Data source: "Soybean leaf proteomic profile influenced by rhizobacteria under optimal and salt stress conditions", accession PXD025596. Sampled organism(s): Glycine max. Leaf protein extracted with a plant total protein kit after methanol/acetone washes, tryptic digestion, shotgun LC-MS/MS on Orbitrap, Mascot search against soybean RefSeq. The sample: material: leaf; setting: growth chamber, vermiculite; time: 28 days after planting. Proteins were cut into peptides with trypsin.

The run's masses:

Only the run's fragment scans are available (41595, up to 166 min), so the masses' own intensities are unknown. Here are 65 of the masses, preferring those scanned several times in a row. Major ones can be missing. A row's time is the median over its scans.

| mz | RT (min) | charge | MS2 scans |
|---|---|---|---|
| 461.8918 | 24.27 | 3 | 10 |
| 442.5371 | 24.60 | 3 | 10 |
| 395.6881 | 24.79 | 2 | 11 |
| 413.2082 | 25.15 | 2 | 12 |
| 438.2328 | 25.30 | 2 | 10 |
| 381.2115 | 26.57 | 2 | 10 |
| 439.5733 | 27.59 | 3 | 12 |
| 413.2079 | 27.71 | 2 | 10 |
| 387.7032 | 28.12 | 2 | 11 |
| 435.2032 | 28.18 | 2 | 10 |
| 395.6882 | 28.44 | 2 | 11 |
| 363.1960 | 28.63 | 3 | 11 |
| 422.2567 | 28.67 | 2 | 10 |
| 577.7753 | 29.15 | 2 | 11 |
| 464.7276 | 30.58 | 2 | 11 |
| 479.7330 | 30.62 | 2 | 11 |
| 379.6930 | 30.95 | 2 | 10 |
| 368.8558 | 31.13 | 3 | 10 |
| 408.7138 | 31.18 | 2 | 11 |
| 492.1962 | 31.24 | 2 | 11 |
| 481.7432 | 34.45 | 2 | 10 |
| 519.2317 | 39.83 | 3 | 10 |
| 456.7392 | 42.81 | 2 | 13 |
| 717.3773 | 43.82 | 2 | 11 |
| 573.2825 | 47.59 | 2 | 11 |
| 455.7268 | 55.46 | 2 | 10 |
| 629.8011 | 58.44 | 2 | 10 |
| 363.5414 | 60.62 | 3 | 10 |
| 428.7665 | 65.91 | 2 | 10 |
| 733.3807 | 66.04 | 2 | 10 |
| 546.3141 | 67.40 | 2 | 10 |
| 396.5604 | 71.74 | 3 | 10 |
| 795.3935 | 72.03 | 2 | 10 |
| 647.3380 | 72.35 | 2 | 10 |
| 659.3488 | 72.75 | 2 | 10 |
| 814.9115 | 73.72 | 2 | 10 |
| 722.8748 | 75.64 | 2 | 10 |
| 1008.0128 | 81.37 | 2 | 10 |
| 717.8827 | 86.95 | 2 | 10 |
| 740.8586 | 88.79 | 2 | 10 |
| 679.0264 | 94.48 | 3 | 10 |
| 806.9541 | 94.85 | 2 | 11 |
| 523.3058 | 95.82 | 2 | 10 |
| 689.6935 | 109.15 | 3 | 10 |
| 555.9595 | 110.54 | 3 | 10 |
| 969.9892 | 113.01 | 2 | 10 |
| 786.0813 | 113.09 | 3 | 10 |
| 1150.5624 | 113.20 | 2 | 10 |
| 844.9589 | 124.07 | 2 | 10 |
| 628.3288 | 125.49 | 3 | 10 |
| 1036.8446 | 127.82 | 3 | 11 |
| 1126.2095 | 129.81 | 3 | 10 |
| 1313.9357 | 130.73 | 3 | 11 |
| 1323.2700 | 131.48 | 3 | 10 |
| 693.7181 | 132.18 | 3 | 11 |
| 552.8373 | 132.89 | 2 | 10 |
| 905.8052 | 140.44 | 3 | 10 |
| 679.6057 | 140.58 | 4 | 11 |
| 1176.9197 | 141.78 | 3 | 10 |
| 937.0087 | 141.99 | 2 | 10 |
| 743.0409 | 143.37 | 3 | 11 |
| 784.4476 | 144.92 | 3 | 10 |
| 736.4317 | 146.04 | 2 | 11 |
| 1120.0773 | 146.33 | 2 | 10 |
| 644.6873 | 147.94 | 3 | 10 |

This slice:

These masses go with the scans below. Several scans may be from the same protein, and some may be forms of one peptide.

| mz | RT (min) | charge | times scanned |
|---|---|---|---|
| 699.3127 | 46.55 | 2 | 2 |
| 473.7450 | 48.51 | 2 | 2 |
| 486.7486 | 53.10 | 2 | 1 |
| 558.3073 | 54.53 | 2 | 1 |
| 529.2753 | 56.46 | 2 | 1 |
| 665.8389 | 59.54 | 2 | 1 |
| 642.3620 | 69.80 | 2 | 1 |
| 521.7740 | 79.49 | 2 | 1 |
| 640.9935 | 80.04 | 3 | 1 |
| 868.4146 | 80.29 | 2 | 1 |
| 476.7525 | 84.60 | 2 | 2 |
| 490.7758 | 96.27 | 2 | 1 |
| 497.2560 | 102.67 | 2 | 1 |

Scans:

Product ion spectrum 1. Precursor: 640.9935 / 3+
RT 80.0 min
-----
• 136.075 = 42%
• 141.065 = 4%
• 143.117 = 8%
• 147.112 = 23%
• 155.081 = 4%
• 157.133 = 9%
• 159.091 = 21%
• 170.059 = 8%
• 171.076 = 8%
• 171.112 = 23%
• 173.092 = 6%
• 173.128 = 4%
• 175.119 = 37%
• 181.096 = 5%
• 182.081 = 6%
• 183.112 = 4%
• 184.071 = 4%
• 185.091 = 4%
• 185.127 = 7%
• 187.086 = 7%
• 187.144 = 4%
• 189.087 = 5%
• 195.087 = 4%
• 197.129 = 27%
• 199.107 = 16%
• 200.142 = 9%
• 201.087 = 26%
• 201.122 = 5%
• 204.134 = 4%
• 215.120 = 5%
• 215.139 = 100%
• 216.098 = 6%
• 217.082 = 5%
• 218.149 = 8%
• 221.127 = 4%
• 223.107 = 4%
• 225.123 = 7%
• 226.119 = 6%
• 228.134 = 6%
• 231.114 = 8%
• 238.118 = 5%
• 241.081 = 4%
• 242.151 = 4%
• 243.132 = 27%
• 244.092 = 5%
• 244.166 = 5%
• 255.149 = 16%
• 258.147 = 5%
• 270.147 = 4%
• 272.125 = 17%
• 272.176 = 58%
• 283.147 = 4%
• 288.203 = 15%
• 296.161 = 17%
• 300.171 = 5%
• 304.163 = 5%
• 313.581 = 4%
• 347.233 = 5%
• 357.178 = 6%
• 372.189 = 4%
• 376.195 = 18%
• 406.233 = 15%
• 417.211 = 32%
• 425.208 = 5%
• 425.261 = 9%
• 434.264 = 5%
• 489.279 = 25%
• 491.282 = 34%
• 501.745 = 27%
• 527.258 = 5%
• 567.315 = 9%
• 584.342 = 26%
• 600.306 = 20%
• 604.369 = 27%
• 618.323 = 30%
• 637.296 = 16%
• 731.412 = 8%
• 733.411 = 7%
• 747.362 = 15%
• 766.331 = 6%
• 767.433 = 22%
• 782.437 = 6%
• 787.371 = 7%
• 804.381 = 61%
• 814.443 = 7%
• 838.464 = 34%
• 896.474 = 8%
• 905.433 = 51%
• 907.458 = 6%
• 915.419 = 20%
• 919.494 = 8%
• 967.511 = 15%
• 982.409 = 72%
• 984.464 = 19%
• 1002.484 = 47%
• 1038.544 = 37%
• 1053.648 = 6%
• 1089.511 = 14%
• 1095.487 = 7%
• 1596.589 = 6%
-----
Likeliest peptide: KNEIVFTSPTGEEINSR
Match probability: 99%
From: MBD domain-containing protein (LOC100814375, K7KWN5)
Matched peaks:
804.38  y7
905.43  y8
1002.48  y9
175.12  y1
618.32  y5
501.75  y9^2
584.34  b5
489.28  y4
600.31  y5-18
984.46  y9-18
376.20  y3
747.36  y6
1089.51  y10
567.32  b5-17
731.41  b6
919.49  b8
814.44  b7-18
787.37  y7-17
357.18  int. NEI
226.12  b2-17
372.19  b3

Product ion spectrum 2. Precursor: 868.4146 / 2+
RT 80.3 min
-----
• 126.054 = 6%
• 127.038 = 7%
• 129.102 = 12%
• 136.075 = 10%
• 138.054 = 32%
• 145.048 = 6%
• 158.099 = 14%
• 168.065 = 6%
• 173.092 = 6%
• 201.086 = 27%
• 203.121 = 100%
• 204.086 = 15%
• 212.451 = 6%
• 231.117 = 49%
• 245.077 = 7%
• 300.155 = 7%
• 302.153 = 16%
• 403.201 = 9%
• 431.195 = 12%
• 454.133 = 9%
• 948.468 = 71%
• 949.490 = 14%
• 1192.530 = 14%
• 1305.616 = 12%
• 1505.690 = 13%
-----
Likeliest peptide: MVAELDEPAEQNYVK
Match probability: 90%
From: magnesium chelatase (CHLH, I1JND2)
Matched peaks:
203.12  a2
948.47  y8
231.12  b2
201.09  int. AE
302.15  b3
1192.53  y10
1505.69  y13
1305.62  y11
129.10  y1-18
431.20  b4
136.08  immonium Y
300.16  int. VAE
173.09  int. AE-28

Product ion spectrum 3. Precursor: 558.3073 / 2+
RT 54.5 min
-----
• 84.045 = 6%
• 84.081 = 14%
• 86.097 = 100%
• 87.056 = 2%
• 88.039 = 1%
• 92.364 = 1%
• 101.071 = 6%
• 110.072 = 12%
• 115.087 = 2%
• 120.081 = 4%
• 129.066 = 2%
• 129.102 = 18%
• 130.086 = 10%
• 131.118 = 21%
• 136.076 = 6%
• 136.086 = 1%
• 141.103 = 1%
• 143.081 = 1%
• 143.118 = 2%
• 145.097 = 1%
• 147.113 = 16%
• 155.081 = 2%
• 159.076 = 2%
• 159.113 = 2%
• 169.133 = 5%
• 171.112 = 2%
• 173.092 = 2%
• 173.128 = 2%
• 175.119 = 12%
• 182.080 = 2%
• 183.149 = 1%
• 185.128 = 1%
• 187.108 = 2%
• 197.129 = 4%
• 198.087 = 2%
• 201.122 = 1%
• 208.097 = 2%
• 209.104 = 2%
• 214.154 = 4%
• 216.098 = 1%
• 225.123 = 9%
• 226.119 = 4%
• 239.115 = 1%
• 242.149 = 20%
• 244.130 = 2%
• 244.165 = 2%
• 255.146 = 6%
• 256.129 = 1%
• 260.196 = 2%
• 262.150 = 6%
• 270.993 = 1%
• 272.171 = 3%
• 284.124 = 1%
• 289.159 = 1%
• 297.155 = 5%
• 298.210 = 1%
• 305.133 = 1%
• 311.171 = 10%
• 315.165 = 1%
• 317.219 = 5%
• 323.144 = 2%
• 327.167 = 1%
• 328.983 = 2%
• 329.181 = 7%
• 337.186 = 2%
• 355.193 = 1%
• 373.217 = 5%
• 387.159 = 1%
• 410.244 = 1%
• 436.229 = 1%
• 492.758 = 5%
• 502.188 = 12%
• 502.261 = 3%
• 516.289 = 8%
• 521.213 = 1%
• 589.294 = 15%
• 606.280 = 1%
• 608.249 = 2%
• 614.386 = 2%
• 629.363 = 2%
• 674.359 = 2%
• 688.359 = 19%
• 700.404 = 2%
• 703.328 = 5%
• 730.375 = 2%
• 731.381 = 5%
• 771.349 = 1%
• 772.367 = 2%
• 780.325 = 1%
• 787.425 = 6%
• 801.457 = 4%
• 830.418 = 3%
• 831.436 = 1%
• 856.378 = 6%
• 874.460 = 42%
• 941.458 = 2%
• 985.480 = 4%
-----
Likeliest peptide: IQSVVSETPR
Match probability: 99%
From: Malonyl-CoA:isoflavone 7-O-glucoside-6''-O-malonyltransferase (GmIF7MaT, A7BIC9)
Matched peaks:
86.10  immonium L/I
874.46  y8
242.15  b2
688.36  y6
589.29  y5
175.12  y1
311.17  b3-18
225.12  b2-17
329.18  b3
255.15  y2-17
101.07  immonium Q
84.05  immonium E-18
787.43  y7
373.22  y3
492.76  y9-18^2
297.16  int. QSV-18
214.15  a2
272.17  y2
502.26  y4
187.11  int. SV
159.11  int. SV-28
198.09  int. QS-18
216.10  int. QS
315.17  int. QSV

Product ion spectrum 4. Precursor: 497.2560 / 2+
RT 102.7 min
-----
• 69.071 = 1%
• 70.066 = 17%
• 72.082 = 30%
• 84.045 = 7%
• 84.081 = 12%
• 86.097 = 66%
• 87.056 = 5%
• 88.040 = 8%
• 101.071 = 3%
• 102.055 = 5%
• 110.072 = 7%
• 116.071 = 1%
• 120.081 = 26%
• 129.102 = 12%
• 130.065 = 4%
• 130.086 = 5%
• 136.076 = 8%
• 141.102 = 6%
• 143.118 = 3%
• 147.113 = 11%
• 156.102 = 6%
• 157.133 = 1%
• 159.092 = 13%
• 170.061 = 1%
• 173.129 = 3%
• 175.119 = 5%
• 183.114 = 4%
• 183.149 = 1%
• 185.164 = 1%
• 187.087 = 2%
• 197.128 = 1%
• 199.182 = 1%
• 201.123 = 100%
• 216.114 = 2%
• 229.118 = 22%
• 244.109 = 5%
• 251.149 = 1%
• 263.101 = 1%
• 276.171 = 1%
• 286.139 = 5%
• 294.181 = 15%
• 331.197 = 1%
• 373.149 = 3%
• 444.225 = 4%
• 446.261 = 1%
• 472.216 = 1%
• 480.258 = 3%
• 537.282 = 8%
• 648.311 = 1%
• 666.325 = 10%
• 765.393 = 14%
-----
Likeliest peptide: DIVEGWFK
Match probability: 99%
From: Uncharacterized protein (LOC100799288, I1KYW9)
Matched peaks:
201.12  a2
86.10  immonium L/I
72.08  immonium V
120.08  immonium F
229.12  b2
294.18  y2
765.39  y6
159.09  immonium W
129.10  y1-18
84.08  immonium K-17
147.11  y1
666.33  y5
537.28  y4
88.04  a1
84.05  immonium E-18
130.09  y1-17
102.06  immonium E
244.11  int. GW
286.14  int. VEG
373.15  int. EGW
480.26  y3
216.11  int. GW-28
648.31  y5-18
472.22  int. VEGW
276.17  y2-18

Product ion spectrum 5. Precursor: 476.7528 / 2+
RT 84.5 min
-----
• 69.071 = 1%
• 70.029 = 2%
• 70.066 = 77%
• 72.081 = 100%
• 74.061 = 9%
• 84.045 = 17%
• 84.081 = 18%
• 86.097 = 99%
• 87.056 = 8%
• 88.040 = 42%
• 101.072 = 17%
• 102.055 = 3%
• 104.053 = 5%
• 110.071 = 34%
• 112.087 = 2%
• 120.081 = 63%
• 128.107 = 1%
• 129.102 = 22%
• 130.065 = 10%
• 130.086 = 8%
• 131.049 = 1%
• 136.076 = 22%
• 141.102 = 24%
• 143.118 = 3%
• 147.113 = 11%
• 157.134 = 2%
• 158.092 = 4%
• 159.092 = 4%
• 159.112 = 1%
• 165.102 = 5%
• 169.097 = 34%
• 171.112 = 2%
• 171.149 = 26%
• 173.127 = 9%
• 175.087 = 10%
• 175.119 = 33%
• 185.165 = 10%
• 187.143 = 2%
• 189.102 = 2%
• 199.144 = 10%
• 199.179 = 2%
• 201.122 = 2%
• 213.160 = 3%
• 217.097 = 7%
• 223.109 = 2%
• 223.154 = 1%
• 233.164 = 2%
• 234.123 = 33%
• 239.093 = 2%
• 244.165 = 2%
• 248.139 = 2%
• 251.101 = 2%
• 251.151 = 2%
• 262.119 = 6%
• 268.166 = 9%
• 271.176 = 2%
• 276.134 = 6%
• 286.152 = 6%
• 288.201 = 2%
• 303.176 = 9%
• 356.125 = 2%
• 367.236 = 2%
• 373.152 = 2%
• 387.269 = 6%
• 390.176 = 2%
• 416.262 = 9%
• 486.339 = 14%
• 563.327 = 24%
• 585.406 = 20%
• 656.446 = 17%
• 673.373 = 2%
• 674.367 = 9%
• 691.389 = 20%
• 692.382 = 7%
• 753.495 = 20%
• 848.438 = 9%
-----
Likeliest peptide: NFQFLQR
Match probability: 98%
From: Uncharacterized protein (LOC100500447, C6T1S3)
Matched peaks:
86.10  immonium L/I
120.08  immonium F
234.12  a2
175.12  y1
563.33  y4
691.39  y5
101.07  immonium Q
84.05  immonium Q-17
303.18  y2
674.37  y5-17
416.26  y3
87.06  a1
262.12  b2
286.15  y2-17
158.09  y1-17
390.18  b3
112.09  immonium R-17
373.15  b3-17

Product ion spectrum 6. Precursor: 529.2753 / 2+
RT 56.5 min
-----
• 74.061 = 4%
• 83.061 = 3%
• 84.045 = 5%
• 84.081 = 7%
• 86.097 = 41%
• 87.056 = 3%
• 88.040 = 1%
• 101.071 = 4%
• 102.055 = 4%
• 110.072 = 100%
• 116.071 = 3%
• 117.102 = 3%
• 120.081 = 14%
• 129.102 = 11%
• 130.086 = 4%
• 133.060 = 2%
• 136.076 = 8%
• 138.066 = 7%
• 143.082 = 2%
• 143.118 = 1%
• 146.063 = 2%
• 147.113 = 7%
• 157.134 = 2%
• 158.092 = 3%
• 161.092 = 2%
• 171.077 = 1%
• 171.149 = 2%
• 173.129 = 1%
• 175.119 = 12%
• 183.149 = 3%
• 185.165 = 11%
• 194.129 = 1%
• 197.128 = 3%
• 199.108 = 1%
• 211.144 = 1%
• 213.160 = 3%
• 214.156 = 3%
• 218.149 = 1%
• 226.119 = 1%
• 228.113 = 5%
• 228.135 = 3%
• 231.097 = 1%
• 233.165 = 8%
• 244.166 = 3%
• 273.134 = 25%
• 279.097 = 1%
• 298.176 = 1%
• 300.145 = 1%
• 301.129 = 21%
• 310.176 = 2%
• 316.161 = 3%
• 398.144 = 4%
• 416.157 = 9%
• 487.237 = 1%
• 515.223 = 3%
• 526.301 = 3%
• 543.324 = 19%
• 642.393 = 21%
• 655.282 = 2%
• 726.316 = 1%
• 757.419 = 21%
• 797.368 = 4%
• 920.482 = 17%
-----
Likeliest peptide: HYDVPISAR
Match probability: 99%
From: Glutaredoxin domain-containing protein (GLYMA_08G209900, A0A0R0IQ81)
Matched peaks:
110.07  immonium H
86.10  immonium L/I
273.13  a2
642.39  y6
757.42  y7
301.13  b2
543.32  y5
920.48  y8
175.12  y1
416.16  b3
136.08  immonium Y
398.14  b3-18
197.13  int. VP
515.22  b4
183.15  int. PI-28
316.16  y3-17
158.09  y1-17
526.30  y5-17
298.18  int. PIS
211.14  int. PI
279.10  int. YD
88.04  immonium D

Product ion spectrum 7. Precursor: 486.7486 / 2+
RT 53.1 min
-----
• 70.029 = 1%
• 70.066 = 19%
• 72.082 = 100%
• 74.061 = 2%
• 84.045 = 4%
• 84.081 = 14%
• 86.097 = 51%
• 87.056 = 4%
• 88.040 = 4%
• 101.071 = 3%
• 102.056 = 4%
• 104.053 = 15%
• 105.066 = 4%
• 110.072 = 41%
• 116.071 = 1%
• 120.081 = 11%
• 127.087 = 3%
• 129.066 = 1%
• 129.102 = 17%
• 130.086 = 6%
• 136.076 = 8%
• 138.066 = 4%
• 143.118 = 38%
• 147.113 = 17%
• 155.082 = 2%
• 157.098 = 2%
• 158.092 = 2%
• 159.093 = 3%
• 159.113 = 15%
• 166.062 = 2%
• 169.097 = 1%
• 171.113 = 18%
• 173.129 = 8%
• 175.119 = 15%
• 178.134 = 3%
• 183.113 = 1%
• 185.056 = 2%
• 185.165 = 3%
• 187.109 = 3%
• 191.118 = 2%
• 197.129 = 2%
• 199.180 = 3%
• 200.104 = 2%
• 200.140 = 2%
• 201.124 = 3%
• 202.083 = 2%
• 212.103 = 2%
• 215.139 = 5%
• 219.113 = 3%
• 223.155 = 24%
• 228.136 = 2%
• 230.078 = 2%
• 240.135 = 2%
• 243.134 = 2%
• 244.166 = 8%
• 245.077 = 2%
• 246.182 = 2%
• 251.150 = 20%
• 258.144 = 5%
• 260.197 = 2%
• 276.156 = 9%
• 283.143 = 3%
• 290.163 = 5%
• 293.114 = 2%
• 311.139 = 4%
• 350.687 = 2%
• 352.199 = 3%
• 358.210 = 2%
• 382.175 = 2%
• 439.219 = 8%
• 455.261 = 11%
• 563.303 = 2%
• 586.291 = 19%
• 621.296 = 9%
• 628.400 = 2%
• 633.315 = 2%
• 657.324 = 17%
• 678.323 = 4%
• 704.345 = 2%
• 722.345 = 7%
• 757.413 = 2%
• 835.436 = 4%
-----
Likeliest peptide: HLTPSFDR
Match probability: 90%
From: Malonyl-CoA:isoflavone 7-O-glucoside-6''-O-malonyltransferase (GmIF7MaT, A7BIC9)
Matched peaks:
86.10  immonium L/I
110.07  immonium H
223.16  a2
251.15  b2
70.07  immonium P
175.12  y1
120.08  immonium F
621.30  y5
722.35  y6
835.44  y7
88.04  immonium D
352.20  b3
74.06  immonium T
704.35  y6-18
158.09  y1-17

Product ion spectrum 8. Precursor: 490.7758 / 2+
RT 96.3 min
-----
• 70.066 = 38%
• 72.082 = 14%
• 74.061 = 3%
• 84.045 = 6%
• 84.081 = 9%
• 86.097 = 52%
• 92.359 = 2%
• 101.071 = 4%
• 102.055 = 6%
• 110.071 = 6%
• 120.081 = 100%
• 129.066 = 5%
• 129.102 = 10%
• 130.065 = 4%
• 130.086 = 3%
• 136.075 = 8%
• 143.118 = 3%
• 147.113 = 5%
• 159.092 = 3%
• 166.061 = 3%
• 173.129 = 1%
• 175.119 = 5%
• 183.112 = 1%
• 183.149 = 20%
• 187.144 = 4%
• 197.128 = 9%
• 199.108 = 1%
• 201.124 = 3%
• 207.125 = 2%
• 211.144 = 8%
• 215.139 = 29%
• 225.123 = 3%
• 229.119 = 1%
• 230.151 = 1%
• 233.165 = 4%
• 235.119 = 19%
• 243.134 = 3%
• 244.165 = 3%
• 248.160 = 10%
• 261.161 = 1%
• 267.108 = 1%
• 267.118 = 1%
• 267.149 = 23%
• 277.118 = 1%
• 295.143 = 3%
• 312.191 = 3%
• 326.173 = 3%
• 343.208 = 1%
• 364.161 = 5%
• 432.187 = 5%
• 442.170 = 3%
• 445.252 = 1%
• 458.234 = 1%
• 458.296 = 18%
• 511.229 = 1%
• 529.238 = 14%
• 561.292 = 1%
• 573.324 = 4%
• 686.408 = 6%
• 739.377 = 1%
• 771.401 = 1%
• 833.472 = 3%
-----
Likeliest peptide: FFIDPITK
Match probability: 95%
From: magnesium chelatase (CHLH, I1JND2)
Matched peaks:
120.08  immonium F
86.10  immonium L/I
70.07  immonium P
215.14  int. IT
267.15  a2
183.15  int. PI-28
458.30  y4
248.16  y2
129.10  y1-18
197.13  int. IT-18
84.08  immonium K-17
211.14  int. PI
686.41  y6
147.11  y1
573.32  y5
233.17  int. FI-28
187.14  int. IT-28
326.17  int. IDP
295.14  b2
201.12  int. ID-28
130.09  y1-17
74.06  immonium T
312.19  int. PIT
833.47  y7
230.15  y2-18
261.16  int. FI
229.12  int. ID

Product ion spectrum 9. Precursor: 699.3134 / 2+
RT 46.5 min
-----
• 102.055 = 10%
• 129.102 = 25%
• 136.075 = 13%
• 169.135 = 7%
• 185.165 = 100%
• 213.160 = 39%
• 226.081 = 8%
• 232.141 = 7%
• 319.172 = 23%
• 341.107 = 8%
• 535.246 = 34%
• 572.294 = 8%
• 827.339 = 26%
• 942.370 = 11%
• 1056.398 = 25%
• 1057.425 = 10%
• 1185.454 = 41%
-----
Likeliest peptide: LVENDEYSESGR
Match probability: 99%
From: Beta-glycosidase-like (sfr2, Q1M320)
Matched peaks:
185.17  a2
1185.45  y10
213.16  b2
535.25  y5
827.34  y7
319.17  y3
136.08  immonium Y
942.37  y8
102.06  immonium E
232.14  y2

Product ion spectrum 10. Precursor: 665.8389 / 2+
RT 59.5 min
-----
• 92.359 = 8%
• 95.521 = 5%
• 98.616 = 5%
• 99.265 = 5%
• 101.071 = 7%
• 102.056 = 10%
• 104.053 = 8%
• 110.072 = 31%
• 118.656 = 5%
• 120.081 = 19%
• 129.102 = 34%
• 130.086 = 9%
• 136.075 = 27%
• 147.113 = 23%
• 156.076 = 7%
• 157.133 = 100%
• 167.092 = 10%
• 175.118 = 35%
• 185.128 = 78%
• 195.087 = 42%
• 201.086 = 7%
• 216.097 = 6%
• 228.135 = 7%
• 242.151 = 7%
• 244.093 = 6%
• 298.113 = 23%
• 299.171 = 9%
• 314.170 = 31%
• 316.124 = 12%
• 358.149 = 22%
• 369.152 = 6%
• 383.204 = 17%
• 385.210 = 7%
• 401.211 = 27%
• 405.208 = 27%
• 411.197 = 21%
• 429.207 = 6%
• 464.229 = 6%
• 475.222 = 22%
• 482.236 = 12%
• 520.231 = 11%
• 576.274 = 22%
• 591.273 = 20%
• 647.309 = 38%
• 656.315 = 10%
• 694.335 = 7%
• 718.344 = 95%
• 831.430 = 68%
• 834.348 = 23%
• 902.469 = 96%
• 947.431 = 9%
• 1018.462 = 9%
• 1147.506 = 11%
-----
Likeliest peptide: GSGGGIALAATGNER
Match probability: 99%
From: Uncharacterized protein (LOC100799288, I1KYW9)
Matched peaks:
902.47  y9
718.34  y7
831.43  y8
647.31  y6
175.12  y1
401.21  a6
298.11  b5-18
576.27  y5
475.22  y4
411.20  b6-18
316.12  b5
482.24  b7-18
102.06  immonium E
299.17  int. GGIA
228.14  int. GGI
242.15  int. GIA
429.21  b6
Likely also present: ALEALNEADGSNK/2 at m/z 666.33, with y1 147.11, b2 185.13, b3 314.17, b4 385.21, y4 405.21, y5 520.23, y6 591.27

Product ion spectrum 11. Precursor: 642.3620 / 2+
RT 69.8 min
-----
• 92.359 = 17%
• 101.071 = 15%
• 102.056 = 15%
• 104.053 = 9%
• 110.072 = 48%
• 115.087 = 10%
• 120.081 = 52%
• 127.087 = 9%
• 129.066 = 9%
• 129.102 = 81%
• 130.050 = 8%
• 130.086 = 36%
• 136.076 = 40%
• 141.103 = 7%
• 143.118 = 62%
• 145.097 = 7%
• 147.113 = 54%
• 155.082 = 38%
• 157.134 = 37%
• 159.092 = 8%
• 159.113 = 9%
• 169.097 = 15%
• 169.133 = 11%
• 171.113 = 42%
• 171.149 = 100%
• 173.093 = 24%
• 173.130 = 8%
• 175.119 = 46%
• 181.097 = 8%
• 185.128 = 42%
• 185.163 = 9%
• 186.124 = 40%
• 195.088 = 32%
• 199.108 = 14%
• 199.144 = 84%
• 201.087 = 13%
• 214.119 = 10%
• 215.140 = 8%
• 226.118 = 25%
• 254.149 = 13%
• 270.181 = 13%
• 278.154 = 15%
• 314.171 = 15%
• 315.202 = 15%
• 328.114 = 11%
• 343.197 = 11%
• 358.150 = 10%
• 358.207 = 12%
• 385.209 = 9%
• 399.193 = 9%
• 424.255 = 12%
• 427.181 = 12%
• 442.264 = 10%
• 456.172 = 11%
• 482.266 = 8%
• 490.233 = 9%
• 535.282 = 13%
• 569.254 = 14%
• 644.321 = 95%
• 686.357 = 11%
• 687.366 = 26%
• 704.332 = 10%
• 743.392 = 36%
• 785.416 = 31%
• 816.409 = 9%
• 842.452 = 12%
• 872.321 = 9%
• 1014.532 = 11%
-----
Likeliest peptide: VVATAVVPDDVAK
Match probability: 99%
From: Molybdopterin biosynthesis protein CNX1 (GLYMA_02G272700, I1JIP1)
Matched peaks:
171.15  a2
644.32  y6
199.14  b2
129.10  y1-18
147.11  y1
130.09  y1-17
743.39  y7
270.18  b3
424.26  b5-18
427.18  int. VPDD
842.45  y8
328.11  int. PDD
343.20  int. VATA
1014.53  y10
442.26  b5

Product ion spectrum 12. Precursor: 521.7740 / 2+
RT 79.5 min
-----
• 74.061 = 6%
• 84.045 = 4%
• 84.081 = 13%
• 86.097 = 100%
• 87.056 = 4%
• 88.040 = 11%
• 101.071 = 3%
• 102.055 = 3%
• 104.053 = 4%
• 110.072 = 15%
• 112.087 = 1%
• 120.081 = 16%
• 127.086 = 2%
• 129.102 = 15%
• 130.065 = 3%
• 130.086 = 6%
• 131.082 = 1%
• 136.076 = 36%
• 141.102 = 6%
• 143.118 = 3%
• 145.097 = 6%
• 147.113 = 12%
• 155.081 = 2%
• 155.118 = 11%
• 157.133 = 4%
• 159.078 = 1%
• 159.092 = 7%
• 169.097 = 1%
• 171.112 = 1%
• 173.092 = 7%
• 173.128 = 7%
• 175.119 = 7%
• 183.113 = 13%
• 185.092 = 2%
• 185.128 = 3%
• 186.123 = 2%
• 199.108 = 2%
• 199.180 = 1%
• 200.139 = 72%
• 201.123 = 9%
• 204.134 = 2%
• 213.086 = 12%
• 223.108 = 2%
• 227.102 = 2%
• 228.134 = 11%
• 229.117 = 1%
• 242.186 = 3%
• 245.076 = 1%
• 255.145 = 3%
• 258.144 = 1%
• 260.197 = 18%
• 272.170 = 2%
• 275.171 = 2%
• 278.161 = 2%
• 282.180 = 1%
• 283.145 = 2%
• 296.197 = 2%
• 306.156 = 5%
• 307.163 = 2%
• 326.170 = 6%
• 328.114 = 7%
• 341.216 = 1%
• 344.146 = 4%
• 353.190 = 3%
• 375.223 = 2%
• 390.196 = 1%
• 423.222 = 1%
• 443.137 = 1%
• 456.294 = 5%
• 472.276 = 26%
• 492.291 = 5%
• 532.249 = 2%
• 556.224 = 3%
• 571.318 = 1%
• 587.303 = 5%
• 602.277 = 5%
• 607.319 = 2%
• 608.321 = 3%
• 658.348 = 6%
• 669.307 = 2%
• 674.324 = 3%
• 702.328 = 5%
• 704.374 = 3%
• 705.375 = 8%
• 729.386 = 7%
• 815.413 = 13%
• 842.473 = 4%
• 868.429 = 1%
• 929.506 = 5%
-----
Likeliest peptide: NILDDPDLK
Match probability: 99%
From: Glutaredoxin domain-containing protein (GLYMA_08G209900, A0A0R0IQ81)
Matched peaks:
86.10  immonium L/I
200.14  a2
472.28  y4
260.20  y2
129.10  y1-18
815.41  y7
84.08  immonium K-17
213.09  int. DP
147.11  y1
228.13  b2
88.04  immonium D
201.12  int. LD-28
328.11  int. DDP
326.17  int. PDL
130.09  y1-17
587.30  y5
702.33  y6
344.15  int. LDD
87.06  a1
242.19  y2-18
375.22  y3
185.09  int. DP-28
229.12  int. LD
443.14  int. DDPD
341.22  b3

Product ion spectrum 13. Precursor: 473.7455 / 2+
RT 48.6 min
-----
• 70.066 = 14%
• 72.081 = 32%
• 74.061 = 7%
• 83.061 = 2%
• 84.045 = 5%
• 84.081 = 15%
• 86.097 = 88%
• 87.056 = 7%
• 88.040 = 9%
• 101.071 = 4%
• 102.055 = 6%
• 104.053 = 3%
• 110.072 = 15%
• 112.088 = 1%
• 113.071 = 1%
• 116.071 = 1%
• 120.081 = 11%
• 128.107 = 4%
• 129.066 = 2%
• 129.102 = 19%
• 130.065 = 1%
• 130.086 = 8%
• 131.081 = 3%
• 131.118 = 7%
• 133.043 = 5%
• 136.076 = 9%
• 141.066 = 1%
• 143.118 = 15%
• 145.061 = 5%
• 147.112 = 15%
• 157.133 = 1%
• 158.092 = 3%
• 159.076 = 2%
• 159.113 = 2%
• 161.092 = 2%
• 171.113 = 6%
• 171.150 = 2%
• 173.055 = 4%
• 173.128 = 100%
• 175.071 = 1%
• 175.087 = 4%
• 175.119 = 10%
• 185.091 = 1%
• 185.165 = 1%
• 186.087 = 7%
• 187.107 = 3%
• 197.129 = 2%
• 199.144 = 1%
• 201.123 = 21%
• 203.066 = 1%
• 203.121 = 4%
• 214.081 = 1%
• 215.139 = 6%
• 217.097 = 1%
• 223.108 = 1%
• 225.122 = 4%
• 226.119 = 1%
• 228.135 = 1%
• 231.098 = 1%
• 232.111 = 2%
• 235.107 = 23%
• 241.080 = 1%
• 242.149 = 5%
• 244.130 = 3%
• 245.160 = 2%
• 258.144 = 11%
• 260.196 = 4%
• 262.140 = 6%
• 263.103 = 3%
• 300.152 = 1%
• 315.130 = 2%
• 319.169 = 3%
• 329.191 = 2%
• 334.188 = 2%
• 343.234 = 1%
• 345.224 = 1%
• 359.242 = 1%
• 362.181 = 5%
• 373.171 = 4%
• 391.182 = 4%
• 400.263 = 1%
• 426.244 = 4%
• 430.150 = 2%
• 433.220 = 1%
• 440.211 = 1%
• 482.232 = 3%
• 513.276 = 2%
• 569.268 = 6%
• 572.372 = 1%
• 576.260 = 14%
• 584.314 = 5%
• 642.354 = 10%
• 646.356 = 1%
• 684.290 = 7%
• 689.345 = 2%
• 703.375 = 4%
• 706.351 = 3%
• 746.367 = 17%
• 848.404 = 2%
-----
Likeliest peptide: SLGIGQEDK
Match probability: 99%
From: Uncharacterized protein (LOC100500447, C6T1S3)
Matched peaks:
173.13  a2
86.10  immonium L/I
201.12  b2
129.10  y1-18
746.37  y7
147.11  y1
143.12  int. LG-28
84.08  immonium K-17
576.26  y5
258.14  b3
88.04  immonium D
130.09  y1-17
186.09  int. GQ
262.14  y2
102.06  immonium E
171.11  int. LG
84.05  immonium E-18
391.18  y3
373.17  y3-18
101.07  immonium Q
244.13  y2-18
158.09  int. GQ-28
315.13  int. GQE
689.35  y6
228.14  int. GIG

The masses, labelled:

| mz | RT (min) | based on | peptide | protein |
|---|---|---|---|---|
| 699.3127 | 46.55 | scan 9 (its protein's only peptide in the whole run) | LVENDEYSESGR | sfr2 (rests on one peptide) |
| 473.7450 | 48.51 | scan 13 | SLGIGQEDK | Uncharacterized protein (C6T1S3) |
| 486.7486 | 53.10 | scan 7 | HLTPSFDR | GmIF7MaT |
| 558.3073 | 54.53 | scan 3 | IQSVVSETPR | GmIF7MaT |
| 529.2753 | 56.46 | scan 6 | HYDVPISAR | Glutaredoxin domain-containing protein (A0A0R0IQ81) |
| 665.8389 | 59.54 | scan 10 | GSGGGIALAATGNER | Uncharacterized protein (I1KYW9) |
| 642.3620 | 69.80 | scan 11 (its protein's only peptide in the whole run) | VVATAVVPDDVAK | Molybdopterin biosynthesis protein CNX1 (I1JIP1) (rests on one peptide) |
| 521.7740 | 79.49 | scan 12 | NILDDPDLK | Glutaredoxin domain-containing protein (A0A0R0IQ81) |
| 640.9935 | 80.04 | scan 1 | KNEIVFTSPTGEEINSR | MBD domain-containing protein (K7KWN5) |
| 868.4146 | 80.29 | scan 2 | MVAELDEPAEQNYVK | CHLH |
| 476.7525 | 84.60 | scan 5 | NFQFLQR | Uncharacterized protein (C6T1S3) |
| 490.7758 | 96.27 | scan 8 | FFIDPITK | CHLH |
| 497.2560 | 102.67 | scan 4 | DIVEGWFK | Uncharacterized protein (I1KYW9) |

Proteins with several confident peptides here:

- Scans 2 and 8: 2 peptides of magnesium chelatase (CHLH, I1JND2). These scans cover residues 375-382 and 1110-1124 of its 1384 residues.
- Scans 3 and 7: 2 peptides of Malonyl-CoA:isoflavone 7-O-glucoside-6''-O-malonyltransferase (GmIF7MaT, A7BIC9). These scans cover residues 203-210 and 383-392 of its 467 residues.
- Scans 4 and 10: 2 peptides of Uncharacterized protein (LOC100799288, I1KYW9). These scans cover residues 52-66 and 139-146 of its 213 residues.
- Scans 5 and 13: 2 peptides of Uncharacterized protein (LOC100500447, C6T1S3). These scans cover residues 74-80 and 125-133 of its 138 residues.
- Scans 6 and 12: 2 peptides of Glutaredoxin domain-containing protein (GLYMA_08G209900, A0A0R0IQ81). These scans cover residues 96-113 of its 161 residues.